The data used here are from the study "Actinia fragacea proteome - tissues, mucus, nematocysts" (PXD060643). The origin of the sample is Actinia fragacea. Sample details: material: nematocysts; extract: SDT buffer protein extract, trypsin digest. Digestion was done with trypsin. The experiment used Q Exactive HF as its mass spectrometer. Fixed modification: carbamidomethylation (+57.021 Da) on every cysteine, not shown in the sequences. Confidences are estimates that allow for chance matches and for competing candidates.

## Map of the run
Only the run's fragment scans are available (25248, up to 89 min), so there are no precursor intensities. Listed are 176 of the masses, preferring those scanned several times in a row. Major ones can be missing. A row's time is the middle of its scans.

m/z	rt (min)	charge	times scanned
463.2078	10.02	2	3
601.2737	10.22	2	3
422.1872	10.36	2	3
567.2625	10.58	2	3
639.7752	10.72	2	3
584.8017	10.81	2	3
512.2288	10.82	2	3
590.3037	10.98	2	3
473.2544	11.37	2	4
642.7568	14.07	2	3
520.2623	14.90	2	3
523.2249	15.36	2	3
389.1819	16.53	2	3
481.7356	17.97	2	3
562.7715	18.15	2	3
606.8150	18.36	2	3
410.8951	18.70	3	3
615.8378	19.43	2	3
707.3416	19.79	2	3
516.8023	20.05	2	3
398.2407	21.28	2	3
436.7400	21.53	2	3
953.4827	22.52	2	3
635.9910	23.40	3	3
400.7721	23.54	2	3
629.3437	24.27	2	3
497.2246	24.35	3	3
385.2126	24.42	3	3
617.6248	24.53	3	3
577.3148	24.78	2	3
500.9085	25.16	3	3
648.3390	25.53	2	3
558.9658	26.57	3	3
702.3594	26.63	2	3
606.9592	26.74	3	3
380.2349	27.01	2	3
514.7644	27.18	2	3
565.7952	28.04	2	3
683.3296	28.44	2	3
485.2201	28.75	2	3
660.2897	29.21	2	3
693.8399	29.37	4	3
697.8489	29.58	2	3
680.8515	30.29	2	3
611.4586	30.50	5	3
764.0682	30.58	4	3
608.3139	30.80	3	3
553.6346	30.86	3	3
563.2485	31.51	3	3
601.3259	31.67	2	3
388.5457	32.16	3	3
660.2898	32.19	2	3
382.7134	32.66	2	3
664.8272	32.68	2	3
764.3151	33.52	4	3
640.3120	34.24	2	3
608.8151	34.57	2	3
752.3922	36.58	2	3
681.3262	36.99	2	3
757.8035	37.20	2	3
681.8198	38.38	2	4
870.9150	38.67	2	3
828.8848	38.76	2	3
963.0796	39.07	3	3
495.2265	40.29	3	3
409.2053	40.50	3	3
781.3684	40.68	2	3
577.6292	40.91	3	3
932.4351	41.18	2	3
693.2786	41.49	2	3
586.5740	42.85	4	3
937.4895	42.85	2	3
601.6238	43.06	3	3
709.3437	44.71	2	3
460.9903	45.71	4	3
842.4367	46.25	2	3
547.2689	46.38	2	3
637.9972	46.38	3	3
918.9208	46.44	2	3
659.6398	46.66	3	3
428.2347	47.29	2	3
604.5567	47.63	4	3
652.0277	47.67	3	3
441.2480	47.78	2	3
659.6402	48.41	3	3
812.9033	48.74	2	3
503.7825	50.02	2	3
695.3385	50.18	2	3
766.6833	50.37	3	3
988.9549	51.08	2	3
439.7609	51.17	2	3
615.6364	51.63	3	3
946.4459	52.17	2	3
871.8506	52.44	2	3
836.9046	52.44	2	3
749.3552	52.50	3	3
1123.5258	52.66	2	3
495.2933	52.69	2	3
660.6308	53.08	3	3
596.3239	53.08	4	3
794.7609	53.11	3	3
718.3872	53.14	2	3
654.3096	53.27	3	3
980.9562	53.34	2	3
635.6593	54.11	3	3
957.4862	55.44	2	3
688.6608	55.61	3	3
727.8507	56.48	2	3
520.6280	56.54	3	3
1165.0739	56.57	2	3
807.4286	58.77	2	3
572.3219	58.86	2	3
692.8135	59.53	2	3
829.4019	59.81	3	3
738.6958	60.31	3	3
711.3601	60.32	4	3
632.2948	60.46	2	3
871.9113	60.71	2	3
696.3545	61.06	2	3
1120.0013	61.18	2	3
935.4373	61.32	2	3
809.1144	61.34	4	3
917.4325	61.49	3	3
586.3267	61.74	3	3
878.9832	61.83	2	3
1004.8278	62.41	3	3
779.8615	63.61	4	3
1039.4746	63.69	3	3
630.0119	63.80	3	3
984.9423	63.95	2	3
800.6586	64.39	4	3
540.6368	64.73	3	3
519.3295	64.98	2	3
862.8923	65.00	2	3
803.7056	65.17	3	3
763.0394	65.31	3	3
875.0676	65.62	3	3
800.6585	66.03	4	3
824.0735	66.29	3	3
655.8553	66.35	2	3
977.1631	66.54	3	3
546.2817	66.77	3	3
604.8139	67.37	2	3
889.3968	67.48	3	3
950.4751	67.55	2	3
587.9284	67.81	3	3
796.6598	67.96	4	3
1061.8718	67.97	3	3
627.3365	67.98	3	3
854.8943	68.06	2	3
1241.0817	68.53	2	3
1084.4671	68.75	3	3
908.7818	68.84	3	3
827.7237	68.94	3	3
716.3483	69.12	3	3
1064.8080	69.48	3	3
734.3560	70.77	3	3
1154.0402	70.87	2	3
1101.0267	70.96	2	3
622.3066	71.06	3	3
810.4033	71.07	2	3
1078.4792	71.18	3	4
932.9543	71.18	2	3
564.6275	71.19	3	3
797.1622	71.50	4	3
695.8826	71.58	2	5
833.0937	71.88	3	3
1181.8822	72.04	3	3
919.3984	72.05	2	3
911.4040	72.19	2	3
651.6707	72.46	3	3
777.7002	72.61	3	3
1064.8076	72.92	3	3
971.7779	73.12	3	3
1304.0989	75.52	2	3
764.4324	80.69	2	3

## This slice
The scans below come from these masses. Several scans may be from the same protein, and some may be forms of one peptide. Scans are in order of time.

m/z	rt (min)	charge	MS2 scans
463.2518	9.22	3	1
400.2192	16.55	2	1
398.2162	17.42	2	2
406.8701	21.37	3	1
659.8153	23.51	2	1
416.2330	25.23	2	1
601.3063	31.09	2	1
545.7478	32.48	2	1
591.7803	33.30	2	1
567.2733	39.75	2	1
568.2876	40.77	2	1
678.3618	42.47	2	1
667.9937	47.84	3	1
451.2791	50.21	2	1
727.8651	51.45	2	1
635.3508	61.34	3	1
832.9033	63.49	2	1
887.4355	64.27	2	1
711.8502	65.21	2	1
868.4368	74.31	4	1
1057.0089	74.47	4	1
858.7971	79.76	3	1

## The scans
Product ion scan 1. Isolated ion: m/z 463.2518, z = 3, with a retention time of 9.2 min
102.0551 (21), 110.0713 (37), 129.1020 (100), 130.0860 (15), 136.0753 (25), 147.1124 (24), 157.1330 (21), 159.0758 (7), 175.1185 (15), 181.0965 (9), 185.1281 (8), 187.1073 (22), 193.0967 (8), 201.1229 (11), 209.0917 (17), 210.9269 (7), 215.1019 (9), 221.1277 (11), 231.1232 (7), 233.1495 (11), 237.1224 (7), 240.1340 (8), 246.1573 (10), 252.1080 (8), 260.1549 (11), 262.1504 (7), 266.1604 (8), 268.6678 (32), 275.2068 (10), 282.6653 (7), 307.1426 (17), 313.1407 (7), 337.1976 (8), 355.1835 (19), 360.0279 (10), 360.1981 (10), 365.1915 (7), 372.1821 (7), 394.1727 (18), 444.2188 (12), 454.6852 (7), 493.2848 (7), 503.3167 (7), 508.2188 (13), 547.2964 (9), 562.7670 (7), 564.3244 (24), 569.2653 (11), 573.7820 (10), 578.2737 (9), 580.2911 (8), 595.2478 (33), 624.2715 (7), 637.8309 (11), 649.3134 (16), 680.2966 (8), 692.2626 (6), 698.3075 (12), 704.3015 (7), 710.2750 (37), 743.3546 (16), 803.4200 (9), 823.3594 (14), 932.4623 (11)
Peak annotations: y(1) (147.1124) | y(2) (275.2068) | y(4) (503.3167) | y(7) (803.4200) | y(8) (932.4623) | y(10) 2+ (573.7820) | y(11) 2+ (637.8309) | y(1)-H2O (129.1020) | y(1)-NH3 (130.0860) | y(6)-NH3 2+ (365.1915) | imm. E (102.0551)
Putative IDs:
- IKDVEGNEVEKK: fairly high

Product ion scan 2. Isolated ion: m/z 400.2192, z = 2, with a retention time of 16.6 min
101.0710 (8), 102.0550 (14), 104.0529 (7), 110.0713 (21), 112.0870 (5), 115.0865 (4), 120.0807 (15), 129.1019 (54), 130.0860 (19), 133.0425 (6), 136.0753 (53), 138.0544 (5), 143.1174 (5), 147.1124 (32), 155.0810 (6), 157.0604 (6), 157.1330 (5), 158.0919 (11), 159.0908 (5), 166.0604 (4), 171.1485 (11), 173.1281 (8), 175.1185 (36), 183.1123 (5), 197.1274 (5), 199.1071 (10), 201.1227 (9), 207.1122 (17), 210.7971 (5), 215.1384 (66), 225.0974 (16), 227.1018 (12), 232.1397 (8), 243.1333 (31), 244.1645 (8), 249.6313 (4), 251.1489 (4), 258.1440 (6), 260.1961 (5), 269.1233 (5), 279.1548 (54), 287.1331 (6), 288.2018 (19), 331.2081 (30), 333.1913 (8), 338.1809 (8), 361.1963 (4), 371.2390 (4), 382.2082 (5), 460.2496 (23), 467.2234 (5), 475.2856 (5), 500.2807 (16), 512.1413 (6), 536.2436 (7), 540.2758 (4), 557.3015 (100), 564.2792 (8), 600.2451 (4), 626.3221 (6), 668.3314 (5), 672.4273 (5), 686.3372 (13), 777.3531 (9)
Peak annotations: y(1) (175.1185) | y(2) (232.1397) | y(3) (331.2081) | y(4) (460.2496) | y(5) (557.3015) | y(5) 2+ (279.1548) | b(2) (243.1333) | y(1)-NH3 (158.0919) | y(5)-NH3 (540.2758) | y(6)-H2O (668.3314) | a(2) (215.1384) | internal EP-CO (199.1071) | internal EP (227.1018) | imm. E (102.0550) | imm. R-NH3 (112.0870)
Putative IDs:
- IEPEVGR: high

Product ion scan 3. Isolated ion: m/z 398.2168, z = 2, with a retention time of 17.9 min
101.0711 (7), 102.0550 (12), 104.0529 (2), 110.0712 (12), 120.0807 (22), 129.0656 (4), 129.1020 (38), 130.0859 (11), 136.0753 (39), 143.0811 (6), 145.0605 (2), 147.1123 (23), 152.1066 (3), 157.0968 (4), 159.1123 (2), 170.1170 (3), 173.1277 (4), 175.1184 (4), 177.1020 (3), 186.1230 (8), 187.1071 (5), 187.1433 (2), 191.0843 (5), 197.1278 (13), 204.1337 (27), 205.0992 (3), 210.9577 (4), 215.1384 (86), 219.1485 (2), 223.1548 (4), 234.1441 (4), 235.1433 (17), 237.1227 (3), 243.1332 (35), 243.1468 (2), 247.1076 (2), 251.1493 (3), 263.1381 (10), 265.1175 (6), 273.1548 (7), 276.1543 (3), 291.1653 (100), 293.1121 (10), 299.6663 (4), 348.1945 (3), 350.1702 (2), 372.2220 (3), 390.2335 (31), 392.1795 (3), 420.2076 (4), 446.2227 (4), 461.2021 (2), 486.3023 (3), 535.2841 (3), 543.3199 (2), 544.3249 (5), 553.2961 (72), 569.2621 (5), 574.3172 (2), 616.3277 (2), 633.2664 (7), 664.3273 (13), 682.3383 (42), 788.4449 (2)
Peak annotations: y(1) (147.1123) | y(2) (204.1337) | y(3) (291.1653) | y(4) (390.2335) | y(5) (553.2961) | y(6) (682.3383) | b(2) (243.1332) | y(1)-H2O (129.1020) | y(1)-NH3 (130.0859) | y(2)-H2O (186.1230) | y(2)-NH3 (187.1071) | y(3)-H2O (273.1548) | y(4)-H2O (372.2220) | y(5)-H2O (535.2841) | y(6)-H2O (664.3273) | a(2) (215.1384) | internal SG (145.0605) | internal YV-CO (235.1433) | internal YV (263.1381) | internal EY-CO (265.1175) | internal EY (293.1121) | internal YVS (350.1702) | internal EYV (392.1795) | imm. E (102.0550) | imm. Y (136.0753)
Putative IDs:
- LEYVSGK: high

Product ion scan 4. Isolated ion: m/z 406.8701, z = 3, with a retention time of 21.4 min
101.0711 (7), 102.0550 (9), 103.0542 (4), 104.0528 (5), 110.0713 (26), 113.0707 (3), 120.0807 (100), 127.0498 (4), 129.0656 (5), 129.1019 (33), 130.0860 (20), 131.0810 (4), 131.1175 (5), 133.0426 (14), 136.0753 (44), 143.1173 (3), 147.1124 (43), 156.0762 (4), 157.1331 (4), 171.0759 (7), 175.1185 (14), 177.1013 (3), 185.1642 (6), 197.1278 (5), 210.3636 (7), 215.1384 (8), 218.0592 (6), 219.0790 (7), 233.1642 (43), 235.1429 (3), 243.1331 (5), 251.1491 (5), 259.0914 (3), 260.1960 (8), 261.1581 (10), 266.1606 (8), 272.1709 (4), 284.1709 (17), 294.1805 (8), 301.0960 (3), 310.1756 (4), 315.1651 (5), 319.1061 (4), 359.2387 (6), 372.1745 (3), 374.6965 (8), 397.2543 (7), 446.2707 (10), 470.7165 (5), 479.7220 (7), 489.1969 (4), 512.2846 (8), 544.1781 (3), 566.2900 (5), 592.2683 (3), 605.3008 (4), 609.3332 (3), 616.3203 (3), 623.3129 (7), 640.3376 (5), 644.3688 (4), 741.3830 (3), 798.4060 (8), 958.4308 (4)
Peak annotations: y(1) (147.1124) | y(2) (284.1709) | y(3) (397.2543) | y(4) (512.2846) | y(5) (640.3376) | y(6) (741.3830) | y(7) (798.4060) | y(8) (958.4308) | y(8) 2+ (479.7220) | b(2) (261.1581) | y(1)-H2O (129.1019) | y(1)-NH3 (130.0860) | y(2)-H2O (266.1606) | y(5)-NH3 (623.3129) | y(8)-H2O 2+ (470.7165) | a(2) (233.1642) | internal CG (218.0592) | internal IH (251.1491) | internal CGT-H2O (301.0960) | internal CGT (319.1061) | imm. Q (101.0711) | imm. H (110.0713) | imm. F (120.0807) | imm. C(cam) (133.0426)
Putative IDs:
- FICGTQDIHK: high

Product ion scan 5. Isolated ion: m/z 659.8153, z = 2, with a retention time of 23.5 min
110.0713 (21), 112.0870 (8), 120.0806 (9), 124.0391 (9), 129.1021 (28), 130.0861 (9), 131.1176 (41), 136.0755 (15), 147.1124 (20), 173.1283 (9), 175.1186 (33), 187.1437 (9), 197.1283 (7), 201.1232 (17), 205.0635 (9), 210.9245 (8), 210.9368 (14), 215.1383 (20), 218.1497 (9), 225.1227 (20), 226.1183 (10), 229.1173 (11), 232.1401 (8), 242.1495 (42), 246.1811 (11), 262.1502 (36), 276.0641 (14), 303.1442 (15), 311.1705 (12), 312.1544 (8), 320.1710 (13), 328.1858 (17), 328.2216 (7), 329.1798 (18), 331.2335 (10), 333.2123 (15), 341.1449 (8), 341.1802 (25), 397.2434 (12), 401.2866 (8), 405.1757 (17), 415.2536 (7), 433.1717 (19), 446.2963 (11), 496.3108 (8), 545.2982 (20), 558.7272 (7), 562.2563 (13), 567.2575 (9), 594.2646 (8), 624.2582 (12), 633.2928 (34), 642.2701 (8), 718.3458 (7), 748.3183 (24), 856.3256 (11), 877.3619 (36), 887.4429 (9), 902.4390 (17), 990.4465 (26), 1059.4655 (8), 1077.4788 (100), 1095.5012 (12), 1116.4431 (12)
Peak annotations: y(1) (175.1186) | y(2) (262.1502) | y(5) (562.2563) | y(6) (633.2928) | y(7) (748.3183) | y(8) (877.3619) | y(9) (990.4465) | y(10) (1077.4788) | b(2) (242.1495) | b(3) (329.1798) | y(10)-H2O (1059.4655) | y(11)-H2O 2+ (594.2646) | b(2)-NH3 (225.1227) | b(3)-H2O (311.1705) | b(3)-NH3 (312.1544) | imm. R-NH3 (112.0870)
Putative IDs:
- LQSLEDAGQDSR: high

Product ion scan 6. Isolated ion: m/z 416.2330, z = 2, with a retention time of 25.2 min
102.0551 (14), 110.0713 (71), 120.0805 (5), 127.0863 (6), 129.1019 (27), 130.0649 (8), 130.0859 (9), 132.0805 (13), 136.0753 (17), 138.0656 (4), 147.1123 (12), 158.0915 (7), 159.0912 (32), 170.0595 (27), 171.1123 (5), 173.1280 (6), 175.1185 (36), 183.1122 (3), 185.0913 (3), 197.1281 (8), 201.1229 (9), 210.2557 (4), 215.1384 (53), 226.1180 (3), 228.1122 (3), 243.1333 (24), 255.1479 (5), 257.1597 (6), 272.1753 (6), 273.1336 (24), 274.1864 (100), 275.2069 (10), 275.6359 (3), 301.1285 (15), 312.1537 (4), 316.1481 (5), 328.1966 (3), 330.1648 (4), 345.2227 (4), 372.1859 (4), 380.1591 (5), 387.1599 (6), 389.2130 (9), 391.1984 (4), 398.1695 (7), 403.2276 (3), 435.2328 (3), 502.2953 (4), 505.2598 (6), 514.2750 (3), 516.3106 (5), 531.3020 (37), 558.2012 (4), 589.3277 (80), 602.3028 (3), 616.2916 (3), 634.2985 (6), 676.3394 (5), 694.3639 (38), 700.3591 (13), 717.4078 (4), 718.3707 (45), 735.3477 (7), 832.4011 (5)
Peak annotations: y(1) (175.1185) | y(2) (274.1864) | y(3) (389.2130) | y(4) (502.2953) | y(5) (589.3277) | y(6) (718.3707) | b(2) (243.1333) | b(3) (330.1648) | y(1)-NH3 (158.0915) | y(2)-NH3 (257.1597) | y(3)-NH3 (372.1859) | y(6)-H2O (700.3591) | b(3)-H2O (312.1537) | a(2) (215.1384) | internal SI-CO (173.1280) | internal SI-H2O (183.1122) | internal SI (201.1229) | internal SID (316.1481) | imm. E (102.0551)
Putative IDs:
- IESIDVR: high

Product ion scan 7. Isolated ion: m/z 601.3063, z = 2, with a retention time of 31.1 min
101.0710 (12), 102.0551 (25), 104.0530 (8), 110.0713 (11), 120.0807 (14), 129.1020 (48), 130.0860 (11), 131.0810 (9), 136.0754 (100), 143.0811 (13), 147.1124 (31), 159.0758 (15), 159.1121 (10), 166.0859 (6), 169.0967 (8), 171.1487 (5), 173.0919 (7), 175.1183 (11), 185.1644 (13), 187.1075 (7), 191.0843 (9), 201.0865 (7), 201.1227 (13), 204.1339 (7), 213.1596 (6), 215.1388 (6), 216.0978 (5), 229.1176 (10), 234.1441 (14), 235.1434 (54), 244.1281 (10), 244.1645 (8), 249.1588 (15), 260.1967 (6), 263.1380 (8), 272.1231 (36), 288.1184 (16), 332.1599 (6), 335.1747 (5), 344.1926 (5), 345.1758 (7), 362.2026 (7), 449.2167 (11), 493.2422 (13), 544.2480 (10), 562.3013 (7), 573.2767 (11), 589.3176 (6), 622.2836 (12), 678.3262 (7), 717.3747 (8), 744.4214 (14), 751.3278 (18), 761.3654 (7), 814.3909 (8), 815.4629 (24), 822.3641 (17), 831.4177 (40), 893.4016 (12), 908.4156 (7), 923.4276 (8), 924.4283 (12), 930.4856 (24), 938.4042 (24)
Peak annotations: y(1) (147.1124) | y(5) (589.3176) | y(6) (717.3747) | y(7) (831.4177) | y(8) (930.4856) | b(3) (272.1231) | y(1)-H2O (129.1020) | y(1)-NH3 (130.0860) | y(7)-NH3 (814.3909) | a(3) (244.1281) | imm. Q (101.0710)
Putative IDs:
- GDVVNQDDLVK: high

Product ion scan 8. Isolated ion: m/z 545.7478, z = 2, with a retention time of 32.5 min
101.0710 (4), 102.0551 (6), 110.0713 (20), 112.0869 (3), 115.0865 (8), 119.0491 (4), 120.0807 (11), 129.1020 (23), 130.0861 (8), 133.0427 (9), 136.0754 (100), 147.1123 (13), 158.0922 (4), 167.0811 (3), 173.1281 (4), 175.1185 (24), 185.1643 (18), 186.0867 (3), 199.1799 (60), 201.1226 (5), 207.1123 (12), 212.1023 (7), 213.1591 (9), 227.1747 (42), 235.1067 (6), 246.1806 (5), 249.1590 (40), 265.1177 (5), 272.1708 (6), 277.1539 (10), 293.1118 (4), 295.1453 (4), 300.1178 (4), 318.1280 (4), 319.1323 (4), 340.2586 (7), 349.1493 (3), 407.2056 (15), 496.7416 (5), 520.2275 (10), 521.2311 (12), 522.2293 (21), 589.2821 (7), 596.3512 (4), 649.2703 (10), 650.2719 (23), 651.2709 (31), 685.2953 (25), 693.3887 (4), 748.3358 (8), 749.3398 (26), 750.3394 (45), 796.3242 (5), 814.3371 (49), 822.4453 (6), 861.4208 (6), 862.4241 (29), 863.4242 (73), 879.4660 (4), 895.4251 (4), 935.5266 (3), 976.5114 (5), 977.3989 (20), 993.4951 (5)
Peak annotations: y(1) (175.1185) | y(3) (407.2056) | y(4) (522.2293) | y(5) (685.2953) | y(6) (814.3371) | y(7) (977.3989) | b(2) (277.1539) | y(1)-NH3 (158.0922) | y(6)-H2O (796.3242) | a(2) (249.1590) | imm. E (102.0551) | imm. R-NH3 (112.0869) | imm. Y (136.0754)
Putative IDs:
- LYEYDTMR: high
Another precursor seems to contribute: LIIVEGCQR (2+), giving b(2) (227.1747) | b(3) (340.2586) | y(4) (520.2275) | y(5) (649.2703) | y(6) (748.3358) | y(7) (861.4208)

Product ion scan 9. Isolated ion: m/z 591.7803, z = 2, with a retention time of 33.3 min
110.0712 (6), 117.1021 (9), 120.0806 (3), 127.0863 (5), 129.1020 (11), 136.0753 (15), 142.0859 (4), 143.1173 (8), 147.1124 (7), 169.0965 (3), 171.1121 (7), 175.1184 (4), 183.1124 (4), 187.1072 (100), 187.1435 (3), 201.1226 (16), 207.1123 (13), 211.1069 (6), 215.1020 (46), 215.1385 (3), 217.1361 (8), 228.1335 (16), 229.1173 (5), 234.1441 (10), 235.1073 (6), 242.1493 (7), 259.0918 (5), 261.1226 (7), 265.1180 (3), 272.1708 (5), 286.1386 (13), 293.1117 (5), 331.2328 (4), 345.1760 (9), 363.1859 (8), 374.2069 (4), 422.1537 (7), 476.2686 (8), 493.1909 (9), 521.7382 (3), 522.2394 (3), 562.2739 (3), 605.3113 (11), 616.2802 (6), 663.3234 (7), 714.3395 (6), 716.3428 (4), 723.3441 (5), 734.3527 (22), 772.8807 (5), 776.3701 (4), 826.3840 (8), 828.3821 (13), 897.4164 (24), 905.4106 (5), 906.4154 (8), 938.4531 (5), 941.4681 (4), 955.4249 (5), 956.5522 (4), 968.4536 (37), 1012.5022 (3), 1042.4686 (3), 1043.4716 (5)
Peak annotations: y(1) (147.1124) | y(2) (234.1441) | y(3) (363.1859) | y(4) (476.2686) | y(5) (605.3113) | y(6) (734.3527) | y(7) (897.4164) | y(8) (968.4536) | b(2) (215.1020) | b(3) (286.1386) | y(1)-H2O (129.1020) | y(3)-H2O (345.1760) | y(6)-H2O (716.3428) | a(2) (187.1072) | internal AY-CO (207.1123) | internal AY (235.1073) | internal EE (259.0918) | internal YE-CO (265.1180) | internal YE (293.1117) | internal YEE (422.1537) | internal AYEE (493.1909) | imm. Y (136.0753)
Putative IDs:
- DVAYEEIESK: high
Another precursor seems to contribute: GIAINTSYTSR (2+), giving b(2) (171.1121) | y(1) (175.1184) | b(3) (242.1493) | y(6) (714.3395) | y(7) (828.3821) | y(8) (941.4681) | y(9) (1012.5022)

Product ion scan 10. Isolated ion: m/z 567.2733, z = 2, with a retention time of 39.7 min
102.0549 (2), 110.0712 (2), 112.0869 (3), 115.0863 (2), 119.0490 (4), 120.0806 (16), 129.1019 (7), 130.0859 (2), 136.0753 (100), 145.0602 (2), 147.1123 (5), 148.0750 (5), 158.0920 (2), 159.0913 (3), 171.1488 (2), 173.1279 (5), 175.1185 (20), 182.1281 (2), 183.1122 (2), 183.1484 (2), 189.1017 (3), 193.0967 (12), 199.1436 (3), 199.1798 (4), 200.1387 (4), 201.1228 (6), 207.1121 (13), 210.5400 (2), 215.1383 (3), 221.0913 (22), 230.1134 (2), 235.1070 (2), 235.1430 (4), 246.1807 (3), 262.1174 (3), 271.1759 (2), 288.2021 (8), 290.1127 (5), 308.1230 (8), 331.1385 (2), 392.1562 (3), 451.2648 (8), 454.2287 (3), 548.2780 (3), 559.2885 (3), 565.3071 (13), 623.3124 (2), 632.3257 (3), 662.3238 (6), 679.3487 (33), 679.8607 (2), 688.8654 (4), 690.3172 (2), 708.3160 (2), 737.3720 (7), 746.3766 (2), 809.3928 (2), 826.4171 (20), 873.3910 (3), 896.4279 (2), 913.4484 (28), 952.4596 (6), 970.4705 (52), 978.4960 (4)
Peak annotations: y(1) (175.1185) | y(2) (288.2021) | y(3) (451.2648) | y(4) (565.3071) | y(5) (679.3487) | y(6) (826.4171) | y(7) (913.4484) | y(8) (970.4705) | b(2) (221.0913) | b(3) (308.1230) | y(1)-NH3 (158.0920) | y(2)-NH3 (271.1759) | y(4)-NH3 (548.2780) | y(5)-NH3 (662.3238) | y(6)-NH3 (809.3928) | y(7)-NH3 (896.4279) | y(8)-H2O (952.4596) | b(3)-H2O (290.1127) | a(2) (193.0967) | internal GS (145.0602) | internal SF-CO (207.1121) | internal SF (235.1070) | internal FN (262.1174) | internal NNY (392.1562) | imm. R-NH3 (112.0869) | imm. F (120.0806) | imm. Y (136.0753)
Putative IDs:
- YGSFNNYIR: high

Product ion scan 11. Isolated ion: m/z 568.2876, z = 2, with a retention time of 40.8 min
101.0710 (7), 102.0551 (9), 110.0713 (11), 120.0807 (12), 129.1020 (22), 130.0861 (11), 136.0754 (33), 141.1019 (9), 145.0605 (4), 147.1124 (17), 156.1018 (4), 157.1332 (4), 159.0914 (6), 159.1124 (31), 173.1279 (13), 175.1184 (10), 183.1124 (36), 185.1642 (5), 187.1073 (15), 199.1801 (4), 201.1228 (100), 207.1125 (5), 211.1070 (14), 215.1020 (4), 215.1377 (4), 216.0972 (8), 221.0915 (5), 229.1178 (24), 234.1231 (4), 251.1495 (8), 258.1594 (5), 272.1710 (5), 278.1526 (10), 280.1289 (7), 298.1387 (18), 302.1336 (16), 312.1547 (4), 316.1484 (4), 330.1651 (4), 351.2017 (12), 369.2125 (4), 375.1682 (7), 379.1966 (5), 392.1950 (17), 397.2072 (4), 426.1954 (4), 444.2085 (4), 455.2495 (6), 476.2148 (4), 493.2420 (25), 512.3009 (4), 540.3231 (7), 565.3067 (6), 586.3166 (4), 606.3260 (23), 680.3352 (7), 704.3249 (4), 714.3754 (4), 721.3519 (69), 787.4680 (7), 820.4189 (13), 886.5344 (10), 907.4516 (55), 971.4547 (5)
Peak annotations: y(1) (147.1124) | y(2) (278.1526) | y(3) (392.1950) | y(4) (493.2420) | y(5) (606.3260) | y(6) (721.3519) | y(7) (820.4189) | y(8) (907.4516) | b(2) (229.1178) | b(3) (316.1484) | y(1)-H2O (129.1020) | y(1)-NH3 (130.0861) | y(3)-NH3 (375.1682) | y(4)-NH3 (476.2148) | y(6)-NH3 (704.3249) | b(2)-H2O (211.1070) | b(3)-H2O (298.1387) | b(4)-H2O (397.2072) | b(9)-H2O (971.4547) | a(1) (102.0551) | a(2) (201.1228) | internal VS-CO (159.1124) | internal VS (187.1073) | internal VD (215.1020) | internal LT (215.1377) | internal TN (216.0972) | internal SVD (302.1336) | internal DLT-H2O (312.1547) | internal DLT (330.1651) | internal DLTN (444.2085)
Putative IDs:
- EVSVDLTNMK: high

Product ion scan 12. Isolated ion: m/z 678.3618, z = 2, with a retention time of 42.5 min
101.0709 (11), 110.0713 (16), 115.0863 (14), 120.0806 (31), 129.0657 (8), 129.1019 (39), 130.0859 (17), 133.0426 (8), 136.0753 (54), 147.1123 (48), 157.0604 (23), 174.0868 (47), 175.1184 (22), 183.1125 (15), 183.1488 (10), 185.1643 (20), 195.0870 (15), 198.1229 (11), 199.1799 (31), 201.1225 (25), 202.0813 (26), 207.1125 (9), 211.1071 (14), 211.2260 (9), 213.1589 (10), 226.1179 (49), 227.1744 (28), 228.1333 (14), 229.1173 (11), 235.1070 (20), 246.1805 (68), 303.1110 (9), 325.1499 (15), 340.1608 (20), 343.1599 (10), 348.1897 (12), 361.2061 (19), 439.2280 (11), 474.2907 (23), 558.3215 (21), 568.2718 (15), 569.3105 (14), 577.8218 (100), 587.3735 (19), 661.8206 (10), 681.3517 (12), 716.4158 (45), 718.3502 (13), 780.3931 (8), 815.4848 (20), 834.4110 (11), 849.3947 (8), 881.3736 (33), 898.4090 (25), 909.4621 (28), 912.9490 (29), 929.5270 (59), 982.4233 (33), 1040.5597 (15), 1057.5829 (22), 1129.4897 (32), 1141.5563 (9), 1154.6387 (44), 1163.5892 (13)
Peak annotations: y(1) (147.1123) | y(2) (246.1805) | y(3) (361.2061) | y(4) (474.2907) | y(5) (587.3735) | y(6) (716.4158) | y(7) (815.4848) | y(8) (929.5270) | y(9) (1057.5829) | y(10) (1154.6387) | y(10) 2+ (577.8218) | b(2) (202.0813) | y(1)-H2O (129.1019) | y(1)-NH3 (130.0859) | y(9)-NH3 (1040.5597) | y(10)-NH3 2+ (569.3105) | a(2) (174.0868) | internal NVE-H2O (325.1499) | internal PQN (340.1608) | internal NVE (343.1599) | internal PQNV (439.2280) | internal PQNVE (568.2718) | internal PQNVEI (681.3517) | imm. Q (101.0709)
Putative IDs:
- NSPQNVEILDVK: high

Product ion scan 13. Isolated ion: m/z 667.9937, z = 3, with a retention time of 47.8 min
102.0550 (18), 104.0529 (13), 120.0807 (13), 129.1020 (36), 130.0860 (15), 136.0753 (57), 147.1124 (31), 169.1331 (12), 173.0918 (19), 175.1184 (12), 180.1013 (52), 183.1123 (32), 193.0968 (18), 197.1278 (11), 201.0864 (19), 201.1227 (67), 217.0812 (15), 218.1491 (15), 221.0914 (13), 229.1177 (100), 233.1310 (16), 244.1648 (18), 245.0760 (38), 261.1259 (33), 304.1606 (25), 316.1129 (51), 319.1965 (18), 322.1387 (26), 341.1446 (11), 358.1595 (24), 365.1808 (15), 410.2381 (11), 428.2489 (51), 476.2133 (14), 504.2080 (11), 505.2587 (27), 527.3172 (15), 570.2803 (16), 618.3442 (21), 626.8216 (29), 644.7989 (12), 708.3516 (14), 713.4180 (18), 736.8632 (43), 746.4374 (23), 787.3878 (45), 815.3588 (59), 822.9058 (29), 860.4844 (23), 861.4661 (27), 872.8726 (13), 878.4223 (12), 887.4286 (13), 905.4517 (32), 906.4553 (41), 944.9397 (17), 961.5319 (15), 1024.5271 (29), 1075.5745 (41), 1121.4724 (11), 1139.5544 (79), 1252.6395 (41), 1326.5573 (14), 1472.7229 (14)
Peak annotations: y(1) (147.1124) | y(2) (218.1491) | y(3) (319.1965) | y(5) (505.2587) | y(6) (618.3442) | y(7) (746.4374) | y(8) (861.4661) | y(9) (1024.5271) | y(10) (1139.5544) | y(10) 2+ (570.2803) | y(11) (1252.6395) | y(11) 2+ (626.8216) | y(12) 2+ (708.3516) | y(13) (1472.7229) | y(13) 2+ (736.8632) | y(14) 2+ (787.3878) | y(15) 2+ (822.9058) | y(16) 2+ (887.4286) | y(17) 2+ (944.9397) | b(2) (229.1177) | b(3) (358.1595) | y(1)-H2O (129.1020) | y(1)-NH3 (130.0860) | y(16)-H2O 2+ (878.4223) | a(2) (201.1227) | internal AT (173.0918) | internal GY-CO (193.0968) | internal EA (201.0864) | internal N(deam)E-CO (217.0812) | internal GY (221.0914) | internal N(deam)E (245.0760) | internal N(deam)EA (316.1129) | internal TGY (322.1387) | internal KLGE (428.2489) | imm. E (102.0550) | imm. Y (136.0753)
Putative IDs:
- LN(deam)EATGYIDYDKLGETAK: high

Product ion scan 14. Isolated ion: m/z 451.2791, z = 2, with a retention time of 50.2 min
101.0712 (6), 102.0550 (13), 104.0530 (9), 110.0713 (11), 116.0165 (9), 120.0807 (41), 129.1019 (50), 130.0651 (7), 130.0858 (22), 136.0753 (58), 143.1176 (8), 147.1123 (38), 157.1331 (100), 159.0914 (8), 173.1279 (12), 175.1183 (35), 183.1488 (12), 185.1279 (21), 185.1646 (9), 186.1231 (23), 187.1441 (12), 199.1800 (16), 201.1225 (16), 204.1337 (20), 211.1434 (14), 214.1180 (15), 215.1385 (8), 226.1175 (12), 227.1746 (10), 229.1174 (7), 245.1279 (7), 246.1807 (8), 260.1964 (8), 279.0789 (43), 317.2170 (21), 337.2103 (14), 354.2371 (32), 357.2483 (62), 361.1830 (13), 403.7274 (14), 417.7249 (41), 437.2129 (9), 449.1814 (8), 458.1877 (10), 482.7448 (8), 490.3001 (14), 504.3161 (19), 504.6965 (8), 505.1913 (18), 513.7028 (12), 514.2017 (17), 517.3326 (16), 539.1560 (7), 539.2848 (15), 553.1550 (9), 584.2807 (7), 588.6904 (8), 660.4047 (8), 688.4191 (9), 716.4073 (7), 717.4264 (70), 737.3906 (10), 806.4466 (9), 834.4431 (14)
Peak annotations: y(1) (147.1123) | y(2) (260.1964) | y(3) (357.2483) | y(4) (504.3161) | y(6) (660.4047) | y(7) (717.4264) | b(2) (185.1279) | y(1)-H2O (129.1019) | y(1)-NH3 (130.0858) | a(2) (157.1331) | internal GGV (214.1180) | internal GGVF (361.1830) | imm. F (120.0807)
Putative IDs:
- ALGGVFPIK: high

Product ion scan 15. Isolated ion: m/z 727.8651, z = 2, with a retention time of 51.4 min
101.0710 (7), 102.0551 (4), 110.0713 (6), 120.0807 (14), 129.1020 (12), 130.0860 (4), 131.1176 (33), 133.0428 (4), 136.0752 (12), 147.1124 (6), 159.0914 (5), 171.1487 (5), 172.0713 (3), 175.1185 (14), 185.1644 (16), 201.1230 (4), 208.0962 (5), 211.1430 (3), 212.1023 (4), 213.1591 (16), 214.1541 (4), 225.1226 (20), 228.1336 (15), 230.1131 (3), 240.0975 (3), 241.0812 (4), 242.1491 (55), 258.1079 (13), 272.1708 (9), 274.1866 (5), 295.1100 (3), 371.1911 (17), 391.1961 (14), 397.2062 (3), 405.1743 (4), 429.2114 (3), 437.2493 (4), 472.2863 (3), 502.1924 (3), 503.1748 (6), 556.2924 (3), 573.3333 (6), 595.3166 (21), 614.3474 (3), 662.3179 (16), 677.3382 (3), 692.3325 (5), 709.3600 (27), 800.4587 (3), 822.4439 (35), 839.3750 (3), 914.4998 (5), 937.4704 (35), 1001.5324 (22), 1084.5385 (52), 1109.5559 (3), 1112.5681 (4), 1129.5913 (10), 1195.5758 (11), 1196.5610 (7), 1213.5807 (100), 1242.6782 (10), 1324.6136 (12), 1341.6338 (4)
Peak annotations: y(1) (175.1185) | y(2) (274.1866) | y(3) (437.2493) | y(5) (595.3166) | y(6) (709.3600) | y(7) (822.4439) | y(8) (937.4704) | y(9) (1084.5385) | y(10) (1213.5807) | y(11) (1341.6338) | b(2) (242.1491) | b(3) (371.1911) | y(6)-NH3 (692.3325) | y(10)-H2O (1195.5758) | y(10)-NH3 (1196.5610) | y(11)-NH3 (1324.6136) | y(11)-H2O 2+ (662.3179) | b(2)-NH3 (225.1226) | a(2) (214.1541) | internal NG (172.0713) | internal LN (228.1336) | internal QE-CO (230.1131) | internal QE-H2O (240.0975) | internal QE (258.1079) | internal QEF (405.1743) | imm. Q (101.0710) | imm. E (102.0551) | imm. F (120.0807) | imm. Y (136.0752)
Putative IDs:
- IQEFDLNGTYVR: high

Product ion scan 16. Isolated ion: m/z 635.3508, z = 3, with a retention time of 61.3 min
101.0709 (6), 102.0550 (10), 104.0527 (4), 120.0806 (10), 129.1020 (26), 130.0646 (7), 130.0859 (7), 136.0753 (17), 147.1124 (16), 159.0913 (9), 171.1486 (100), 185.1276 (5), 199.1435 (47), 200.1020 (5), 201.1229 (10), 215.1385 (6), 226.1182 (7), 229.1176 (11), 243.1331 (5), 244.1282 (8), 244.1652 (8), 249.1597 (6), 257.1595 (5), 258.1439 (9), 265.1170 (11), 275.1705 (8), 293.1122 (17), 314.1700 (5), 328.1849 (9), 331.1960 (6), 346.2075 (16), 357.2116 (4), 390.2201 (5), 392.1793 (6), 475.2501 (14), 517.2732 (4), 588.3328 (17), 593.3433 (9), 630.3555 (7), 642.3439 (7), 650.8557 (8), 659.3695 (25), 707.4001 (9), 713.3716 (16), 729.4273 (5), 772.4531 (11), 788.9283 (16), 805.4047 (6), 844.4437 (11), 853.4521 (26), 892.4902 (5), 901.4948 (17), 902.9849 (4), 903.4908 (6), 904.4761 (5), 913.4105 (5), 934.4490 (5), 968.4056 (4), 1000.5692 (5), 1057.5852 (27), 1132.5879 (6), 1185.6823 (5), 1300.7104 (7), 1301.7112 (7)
Peak annotations: y(1) (147.1124) | y(2) (275.1705) | y(3) (346.2075) | y(4) (475.2501) | y(5) (588.3328) | y(6) (659.3695) | y(7) (772.4531) | y(8) (901.4948) | y(9) (1000.5692) | y(10) (1057.5852) | y(11) (1185.6823) | y(11) 2+ (593.3433) | y(12) (1300.7104) | y(12) 2+ (650.8557) | y(13) 2+ (707.4001) | y(14) 2+ (788.9283) | y(15) 2+ (853.4521) | y(16) 2+ (902.9849) | b(2) (199.1435) | b(3) (328.1849) | b(8) (904.4761) | b(10) (1132.5879) | y(1)-H2O (129.1020) | y(1)-NH3 (130.0859) | y(2)-H2O (257.1595) | y(2)-NH3 (258.1439) | y(6)-NH3 (642.3439) | y(15)-H2O 2+ (844.4437) | a(2) (171.1486) | internal IA (185.1276) | internal AQ (200.1020) | internal VE-CO (201.1229) | internal EI-CO (215.1385) | internal VE (229.1176) | internal EI (243.1331) | internal DK (244.1282) | internal EY-CO (265.1170) | internal EY (293.1122) | internal EIA (314.1700) | internal IDK (357.2116) | internal VEY (392.1793) | imm. Q (101.0709) | imm. E (102.0550) | imm. Y (136.0753) | y(16) 2+ isotope (903.4908) | y(12) isotope (1301.7112)
Putative IDs:
- VVEYIDKGVEIALEAQK: high

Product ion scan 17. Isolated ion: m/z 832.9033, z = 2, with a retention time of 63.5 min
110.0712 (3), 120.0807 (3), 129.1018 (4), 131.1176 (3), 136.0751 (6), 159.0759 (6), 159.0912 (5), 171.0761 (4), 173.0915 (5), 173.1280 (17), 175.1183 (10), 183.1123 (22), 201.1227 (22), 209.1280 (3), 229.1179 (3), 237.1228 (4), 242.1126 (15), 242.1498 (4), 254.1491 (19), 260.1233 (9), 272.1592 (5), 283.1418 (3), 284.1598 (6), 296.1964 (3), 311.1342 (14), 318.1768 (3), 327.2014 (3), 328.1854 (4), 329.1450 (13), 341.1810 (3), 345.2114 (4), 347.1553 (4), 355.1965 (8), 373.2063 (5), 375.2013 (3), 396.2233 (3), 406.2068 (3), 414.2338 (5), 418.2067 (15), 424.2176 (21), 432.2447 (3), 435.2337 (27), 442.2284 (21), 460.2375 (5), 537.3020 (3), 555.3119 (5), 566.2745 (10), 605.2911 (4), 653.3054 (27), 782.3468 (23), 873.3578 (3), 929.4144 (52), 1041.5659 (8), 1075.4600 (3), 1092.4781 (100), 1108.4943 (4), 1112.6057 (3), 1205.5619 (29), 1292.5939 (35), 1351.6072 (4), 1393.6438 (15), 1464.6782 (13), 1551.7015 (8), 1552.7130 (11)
Peak annotations: y(1) (175.1183) | y(3) (435.2337) | y(4) (566.2745) | y(5) (653.3054) | y(6) (782.3468) | y(7) (929.4144) | y(8) (1092.4781) | y(9) (1205.5619) | y(10) (1292.5939) | y(11) (1393.6438) | y(12) (1464.6782) | y(13) (1551.7015) | b(2) (201.1227) | b(3) (272.1592) | b(4) (373.2063) | b(5) (460.2375) | y(3)-NH3 (418.2067) | y(8)-NH3 (1075.4600) | b(2)-H2O (183.1123) | b(3)-H2O (254.1491) | b(4)-H2O (355.1965) | b(5)-H2O (442.2284) | b(6)-H2O (555.3119) | a(2) (173.1280) | a(4) (345.2114) | a(5) (432.2447) | internal SA (159.0759) | internal AT (173.0915) | internal SAT-H2O (242.1126) | internal SAT (260.1233) | internal SATS (347.1553) | imm. F (120.0807) | imm. Y (136.0751) | y(13) isotope (1552.7130)
Putative IDs:
- ISATSIYFESMPYR: high

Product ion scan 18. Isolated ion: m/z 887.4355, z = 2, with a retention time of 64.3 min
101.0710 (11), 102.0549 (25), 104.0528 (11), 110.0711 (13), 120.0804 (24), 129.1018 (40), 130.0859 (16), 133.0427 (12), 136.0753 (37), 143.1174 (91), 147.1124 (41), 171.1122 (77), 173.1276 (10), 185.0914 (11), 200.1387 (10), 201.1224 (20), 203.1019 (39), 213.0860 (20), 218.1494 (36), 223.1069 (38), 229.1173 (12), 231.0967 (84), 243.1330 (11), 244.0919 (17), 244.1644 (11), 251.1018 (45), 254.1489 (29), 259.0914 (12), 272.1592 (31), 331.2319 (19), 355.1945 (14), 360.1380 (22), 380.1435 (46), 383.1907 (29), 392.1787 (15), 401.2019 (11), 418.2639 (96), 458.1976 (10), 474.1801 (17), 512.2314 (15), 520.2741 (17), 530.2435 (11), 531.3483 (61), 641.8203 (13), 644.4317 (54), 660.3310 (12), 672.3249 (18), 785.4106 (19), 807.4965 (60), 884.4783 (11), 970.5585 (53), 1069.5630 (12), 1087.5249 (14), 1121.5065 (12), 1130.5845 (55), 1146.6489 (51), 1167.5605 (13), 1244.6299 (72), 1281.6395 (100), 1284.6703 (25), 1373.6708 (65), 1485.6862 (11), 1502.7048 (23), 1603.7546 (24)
Peak annotations: y(1) (147.1124) | y(2) (218.1494) | y(3) (331.2319) | y(4) (418.2639) | y(5) (531.3483) | y(6) (644.4317) | y(7) (807.4965) | y(8) (970.5585) | y(9) (1130.5845) | y(10) (1244.6299) | y(11) (1373.6708) | y(12) (1502.7048) | y(13) (1603.7546) | b(2) (171.1122) | b(3) (272.1592) | b(4) (401.2019) | b(5) (530.2435) | y(1)-H2O (129.1018) | y(1)-NH3 (130.0859) | y(2)-H2O (200.1387) | y(2)-NH3 (201.1224) | y(12)-NH3 (1485.6862) | b(3)-H2O (254.1489) | b(4)-H2O (383.1907) | b(5)-H2O (512.2314) | a(2) (143.1174) | a(3) (244.1644) | internal TE-CO (203.1019) | internal TE-H2O (213.0860) | internal TE (231.0967) | internal EN (244.0919) | internal EE (259.0914) | internal TEE (360.1380) | internal TEEN (474.1801) | imm. E (102.0549) | imm. C(cam) (133.0427) | imm. Y (136.0753)
Putative IDs:
- AVTEENCYYLLSLAK: fairly high

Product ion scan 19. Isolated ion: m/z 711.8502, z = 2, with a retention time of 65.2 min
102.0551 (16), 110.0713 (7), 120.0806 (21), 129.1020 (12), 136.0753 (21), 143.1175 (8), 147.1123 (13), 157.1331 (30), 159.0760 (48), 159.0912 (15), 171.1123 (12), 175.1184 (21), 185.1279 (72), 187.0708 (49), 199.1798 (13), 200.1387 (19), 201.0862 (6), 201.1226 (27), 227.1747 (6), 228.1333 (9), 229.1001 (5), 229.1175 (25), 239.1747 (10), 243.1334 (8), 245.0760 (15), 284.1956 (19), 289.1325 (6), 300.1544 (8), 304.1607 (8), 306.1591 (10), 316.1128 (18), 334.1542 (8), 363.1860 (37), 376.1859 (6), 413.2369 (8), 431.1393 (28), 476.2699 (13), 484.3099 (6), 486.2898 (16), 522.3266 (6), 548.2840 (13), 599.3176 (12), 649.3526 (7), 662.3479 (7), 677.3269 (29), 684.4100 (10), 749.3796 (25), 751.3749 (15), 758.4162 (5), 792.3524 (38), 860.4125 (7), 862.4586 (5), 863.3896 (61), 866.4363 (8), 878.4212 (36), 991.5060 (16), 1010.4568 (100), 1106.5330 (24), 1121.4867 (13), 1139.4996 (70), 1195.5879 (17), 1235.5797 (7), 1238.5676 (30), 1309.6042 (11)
Peak annotations: y(1) (175.1184) | y(2) (304.1607) | y(4) (548.2840) | y(5) (677.3269) | y(6) (792.3524) | y(7) (863.3896) | y(8) (1010.4568) | y(9) (1139.4996) | y(10) (1238.5676) | y(11) (1309.6042) | b(2) (185.1279) | b(3) (284.1956) | b(4) (413.2369) | y(9)-H2O (1121.4867) | a(2) (157.1331) | internal AV-CO (143.1175) | internal AV (171.1123) | internal VE-CO (201.1226) | internal VE (229.1175) | internal LE (243.1334) | internal DE (245.0760) | internal AVE (300.1544) | internal VEF (376.1859) | imm. E (102.0551) | imm. F (120.0806)
Putative IDs:
- LAVEFADEMLER: high
Another precursor seems to contribute: DAEDIESWISEK (2+), giving y(1) (147.1123) | b(2) (187.0708) | b(3) (316.1128) | y(3) (363.1860) | b(4) (431.1393) | y(4) (476.2699) | y(5) (662.3479) | y(6) (749.3796) | y(7) (878.4212) | y(8) (991.5060) | y(9) (1106.5330) | y(10) (1235.5797)

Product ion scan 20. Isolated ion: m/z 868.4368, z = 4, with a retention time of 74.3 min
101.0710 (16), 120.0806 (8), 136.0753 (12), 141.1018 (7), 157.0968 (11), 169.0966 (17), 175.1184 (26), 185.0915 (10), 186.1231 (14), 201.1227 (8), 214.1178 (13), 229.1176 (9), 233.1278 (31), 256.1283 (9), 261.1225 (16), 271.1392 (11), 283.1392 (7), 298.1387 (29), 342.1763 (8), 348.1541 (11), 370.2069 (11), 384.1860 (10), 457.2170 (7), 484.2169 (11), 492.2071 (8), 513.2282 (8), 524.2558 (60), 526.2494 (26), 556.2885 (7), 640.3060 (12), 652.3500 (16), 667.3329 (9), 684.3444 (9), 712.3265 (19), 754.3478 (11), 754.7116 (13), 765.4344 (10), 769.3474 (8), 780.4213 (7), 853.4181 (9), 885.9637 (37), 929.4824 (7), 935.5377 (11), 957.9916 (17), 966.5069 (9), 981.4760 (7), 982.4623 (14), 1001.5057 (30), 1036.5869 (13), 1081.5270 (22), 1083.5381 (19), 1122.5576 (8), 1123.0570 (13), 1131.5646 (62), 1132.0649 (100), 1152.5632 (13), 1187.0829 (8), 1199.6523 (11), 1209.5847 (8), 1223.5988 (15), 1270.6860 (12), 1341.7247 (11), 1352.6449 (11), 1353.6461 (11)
Peak annotations: y(1) (175.1184) | y(4) (524.2558) | y(5) (652.3500) | y(6) (765.4344) | y(8) (935.5377) | y(9) (1036.5869) | y(10) (1199.6523) | y(11) (1270.6860) | y(12) (1341.7247) | y(16) 2+ (885.9637) | y(17) 2+ (929.4824) | y(18) 2+ (957.9916) | y(19) 2+ (1001.5057) | y(21) 2+ (1131.5646) | y(21) 3+ (754.7116) | b(2) (229.1176) | b(5) (526.2494) | b(6) (712.3265) | b(7) (769.3474) | b(9) (982.4623) | b(10) (1081.5270) | b(11) (1209.5847) | y(21)-H2O 2+ (1122.5576) | y(21)-NH3 2+ (1123.0570) | y(22)-NH3 2+ (1187.0829) | a(2) (201.1227) | internal PA-CO (141.1018) | internal GV (157.0968) | internal PA (169.0966) | internal SP (185.0915) | internal VN-CO (186.1231) | internal VN (214.1178) | internal PY-CO (233.1278) | internal SPA (256.1283) | internal PY (261.1225) | internal GVN (271.1392) | internal PAN (283.1392) | internal PAE (298.1387) | internal NVQ (342.1763) | internal PYS (348.1541) | internal GVNV (370.2069) | internal WGVN (457.2170) | internal PAEW (484.2169) | internal PYSGS (492.2071) | internal PAEWGV (640.3060) | imm. Q (101.0710) | imm. F (120.0806) | imm. Y (136.0753) | y(21) 2+ isotope (1132.0649)
Putative IDs:
- LDPAEWGVNVQPYSGSPANFAAYTGLLKPHDR: high

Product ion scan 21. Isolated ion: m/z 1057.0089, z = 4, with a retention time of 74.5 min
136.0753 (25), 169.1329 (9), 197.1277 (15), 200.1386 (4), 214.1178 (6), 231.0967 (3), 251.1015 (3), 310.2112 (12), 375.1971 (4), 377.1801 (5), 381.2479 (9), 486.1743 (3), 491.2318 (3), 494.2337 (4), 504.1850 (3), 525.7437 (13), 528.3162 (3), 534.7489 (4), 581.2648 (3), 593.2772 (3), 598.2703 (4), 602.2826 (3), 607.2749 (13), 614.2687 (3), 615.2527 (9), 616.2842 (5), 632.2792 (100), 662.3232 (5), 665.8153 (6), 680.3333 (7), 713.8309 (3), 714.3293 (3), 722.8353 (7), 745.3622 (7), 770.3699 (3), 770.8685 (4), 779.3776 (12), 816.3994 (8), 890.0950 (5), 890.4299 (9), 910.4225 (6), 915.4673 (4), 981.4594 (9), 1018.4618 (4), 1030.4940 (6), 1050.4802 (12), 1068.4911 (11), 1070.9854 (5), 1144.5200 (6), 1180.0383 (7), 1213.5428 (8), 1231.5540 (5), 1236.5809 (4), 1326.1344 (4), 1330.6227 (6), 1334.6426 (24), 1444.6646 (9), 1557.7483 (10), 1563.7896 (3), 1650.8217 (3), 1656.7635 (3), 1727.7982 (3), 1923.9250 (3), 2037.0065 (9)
Peak annotations: y(3) (375.1971) | y(5) (632.2792) | y(6) (745.3622) | y(7) (816.3994) | y(8) (915.4673) | y(9) (1030.4940) | y(14) (1563.7896) | y(15) (1650.8217) | y(19) 2+ (1070.9854) | y(19) 3+ (714.3293) | y(20) 2+ (1144.5200) | y(21) 2+ (1180.0383) | y(22) 2+ (1236.5809) | y(24) 2+ (1334.6426) | y(24) 3+ (890.0950) | b(4) (494.2337) | b(5) (581.2648) | b(6) (680.3333) | b(8) (910.4225) | b(9) (981.4594) | b(9) 2+ (491.2318) | b(10) (1068.4911) | b(10) 2+ (534.7489) | b(11) (1231.5540) | b(11) 2+ (616.2842) | b(12) (1330.6227) | b(12) 2+ (665.8153) | b(13) (1444.6646) | b(13) 2+ (722.8353) | b(14) (1557.7483) | b(14) 2+ (779.3776) | y(5)-NH3 (615.2527) | y(24)-NH3 2+ (1326.1344) | b(6)-H2O (662.3232) | b(10)-H2O (1050.4802) | b(10)-H2O 2+ (525.7437) | b(11)-H2O (1213.5428) | b(11)-H2O 2+ (607.2749) | b(13)-H2O 2+ (713.8309) | b(14)-H2O 2+ (770.3699) | b(14)-NH3 2+ (770.8685) | internal PV-CO (169.1329) | internal PV (197.1277) | internal VN (214.1178) | internal TE (231.0967) | internal SY (251.1015) | internal IPV (310.2112) | internal YVN (377.1801) | internal PVIA (381.2479) | internal PCNN (486.1743) | internal PVIAF (528.3162) | imm. Y (136.0753) | y(24) 3+ isotope (890.4299)
Putative IDs:
- IDHQSVTEASYVNIPVIAFCNTDSPLSHVDVAIPCNNK: high

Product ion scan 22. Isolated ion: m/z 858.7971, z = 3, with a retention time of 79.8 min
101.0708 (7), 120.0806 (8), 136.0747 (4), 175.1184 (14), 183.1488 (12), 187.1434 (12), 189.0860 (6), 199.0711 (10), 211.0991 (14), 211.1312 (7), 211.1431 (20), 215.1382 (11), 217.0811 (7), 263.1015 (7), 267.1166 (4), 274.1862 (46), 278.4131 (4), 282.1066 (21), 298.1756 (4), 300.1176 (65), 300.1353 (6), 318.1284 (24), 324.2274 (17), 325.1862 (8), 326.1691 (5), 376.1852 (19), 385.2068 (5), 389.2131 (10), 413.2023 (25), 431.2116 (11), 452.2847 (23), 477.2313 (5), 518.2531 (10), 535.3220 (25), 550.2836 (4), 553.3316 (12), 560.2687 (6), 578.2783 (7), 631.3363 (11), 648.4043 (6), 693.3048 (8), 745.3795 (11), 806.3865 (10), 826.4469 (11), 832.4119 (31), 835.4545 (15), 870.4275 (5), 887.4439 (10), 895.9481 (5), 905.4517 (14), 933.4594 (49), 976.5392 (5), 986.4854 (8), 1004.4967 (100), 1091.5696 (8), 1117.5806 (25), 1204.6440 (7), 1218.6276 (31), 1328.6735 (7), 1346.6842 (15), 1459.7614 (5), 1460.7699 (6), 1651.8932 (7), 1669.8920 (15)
Peak annotations: y(1) (175.1184) | y(2) (274.1862) | y(3) (389.2131) | y(4) (518.2531) | y(5) (631.3363) | y(6) (745.3795) | y(7) (832.4119) | y(8) (933.4594) | y(9) (1004.4967) | y(10) (1117.5806) | y(11) (1218.6276) | y(12) (1346.6842) | y(13) (1459.7614) | y(15) (1669.8920) | y(15) 2+ (835.4545) | b(2) (217.0811) | b(3) (318.1284) | b(4) (431.2116) | b(5) (578.2783) | b(6) (693.3048) | b(7) (806.3865) | b(8) (905.4517) | y(9)-H2O (986.4854) | y(10)-H2O 2+ (550.2836) | y(12)-H2O (1328.6735) | y(15)-H2O (1651.8932) | y(15)-H2O 2+ (826.4469) | b(2)-H2O (199.0711) | b(3)-H2O (300.1176) | b(4)-H2O (413.2023) | b(5)-H2O (560.2687) | b(8)-H2O (887.4439) | a(2) (189.0860) | internal PL-CO (183.1488) | internal TL-CO (187.1434) | internal PL (211.1431) | internal TL (215.1382) | internal FD (263.1015) | internal PLL (324.2274) | internal LFD (376.1852) | internal PLLQ (452.2847) | internal TLFD (477.2313) | internal PLLQT (553.3316) | imm. Q (101.0708) | imm. F (120.0806) | y(13) isotope (1460.7699)
Putative IDs:
- DTTLFDLVPLLQTIATSNIEDVR: high

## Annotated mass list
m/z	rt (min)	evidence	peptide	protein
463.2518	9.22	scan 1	IKDVEGNEVEKK	E3 ubiquitin-protein ligase TRIM71-like (A0A6P8IS88)
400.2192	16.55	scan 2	IEPEVGR	BTB and MATH domain-containing protein 36-like (A0A6P8IC80)
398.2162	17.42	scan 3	LEYVSGK	Uncharacterized protein LOC116303204 (A0A6P8INV8)
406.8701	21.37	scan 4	FICGTQDIHK	2-amino-3-ketobutyrate coenzyme A ligase, mitochondrial (A0A6P8J2K4)
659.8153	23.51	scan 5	LQSLEDAGQDSR	E3 ubiquitin-protein ligase TRIM71-like (A0A6P8IS88)
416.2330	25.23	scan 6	IESIDVR	E3 ubiquitin-protein ligase TRIM71-like (A0A6P8IS88)
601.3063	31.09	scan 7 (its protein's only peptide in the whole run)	GDVVNQDDLVK	Uncharacterized protein LOC116302720 (A0A6P8ILT2) (rests on one peptide)
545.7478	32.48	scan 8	LYEYDTMR	Serine hydroxymethyltransferase (A0A6P8HUZ8)
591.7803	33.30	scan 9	DVAYEEIESK	a variant or close relative of E3 ubiquitin-protein ligase TRIM71-like (A0A6P8IS88)
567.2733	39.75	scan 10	YGSFNNYIR	a variant or close relative of Uncharacterized protein LOC116303204 (A0A6P8INV8)
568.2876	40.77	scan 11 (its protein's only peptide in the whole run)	EVSVDLTNMK	NADH dehydrogenase [ubiquinone] 1 alpha subcomplex subunit 2 (A0A6P8J2N4) (rests on one peptide)
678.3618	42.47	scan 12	NSPQNVEILDVK	E3 ubiquitin-protein ligase TRIM71-like (A0A6P8IS88)
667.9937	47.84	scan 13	LN(deam)EATGYIDYDKLGETAK	Serine hydroxymethyltransferase (A0A6P8HUZ8)
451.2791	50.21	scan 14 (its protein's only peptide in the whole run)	ALGGVFPIK	Nipped-B-like protein B (A0A6P8HPT2) (rests on one peptide)
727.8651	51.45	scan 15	IQEFDLNGTYVR	E3 ubiquitin-protein ligase TRIM71-like (A0A6P8IS88)
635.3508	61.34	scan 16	VVEYIDKGVEIALEAQK	Serine hydroxymethyltransferase (A0A6P8HUZ8)
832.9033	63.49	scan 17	ISATSIYFESMPYR	Serine hydroxymethyltransferase (A0A6P8HUZ8)
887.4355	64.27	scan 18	AVTEENCYYLLSLAK	BTB and MATH domain-containing protein 36-like (A0A6P8IC80)
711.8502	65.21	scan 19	LAVEFADEMLER	2-amino-3-ketobutyrate coenzyme A ligase, mitochondrial (A0A6P8J2K4)
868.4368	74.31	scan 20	LDPAEWGVNVQPYSGSPANFAAYTGLLKPHDR	Serine hydroxymethyltransferase (A0A6P8HUZ8)
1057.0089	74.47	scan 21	IDHQSVTEASYVNIPVIAFCNTDSPLSHVDVAIPCNNK	Small ribosomal subunit protein uS2 (A0A6P8HMW0)
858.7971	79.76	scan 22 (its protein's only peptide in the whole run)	DTTLFDLVPLLQTIATSNIEDVR	Mitochondrial import inner membrane translocase subunit TIM50 (A0A6P8IEK4) (rests on one peptide)

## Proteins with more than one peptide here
- Scans 1, 5, 6, 9, 12 and 15: 6 peptides of E3 ubiquitin-protein ligase TRIM71-like (LOC116303661, A0A6P8IS88, Actinia tenebrosa) or of its close relatives.
- Scans 2 and 18: 2 peptides of BTB and MATH domain-containing protein 36-like (LOC116298300, A0A6P8IC80, Actinia tenebrosa). These scans cover residues 81-95 and 160-166 of its 262 residues.
- Scans 3 and 10: 2 peptides of Uncharacterized protein LOC116303204 (LOC116303204, A0A6P8INV8, Actinia tenebrosa) or of its close relatives.
- Scans 4 and 19: 2 peptides of 2-amino-3-ketobutyrate coenzyme A ligase, mitochondrial (LOC116306389, A0A6P8J2K4, Actinia tenebrosa). These scans cover residues 107-116 and 363-374 of its 424 residues.
- Scans 8, 13, 16, 17 and 20: 5 peptides of Serine hydroxymethyltransferase (LOC116295461, A0A6P8HUZ8, Actinia tenebrosa). These scans cover residues 119-150, 173-204, 221-228 and 434-450 of its 495 residues.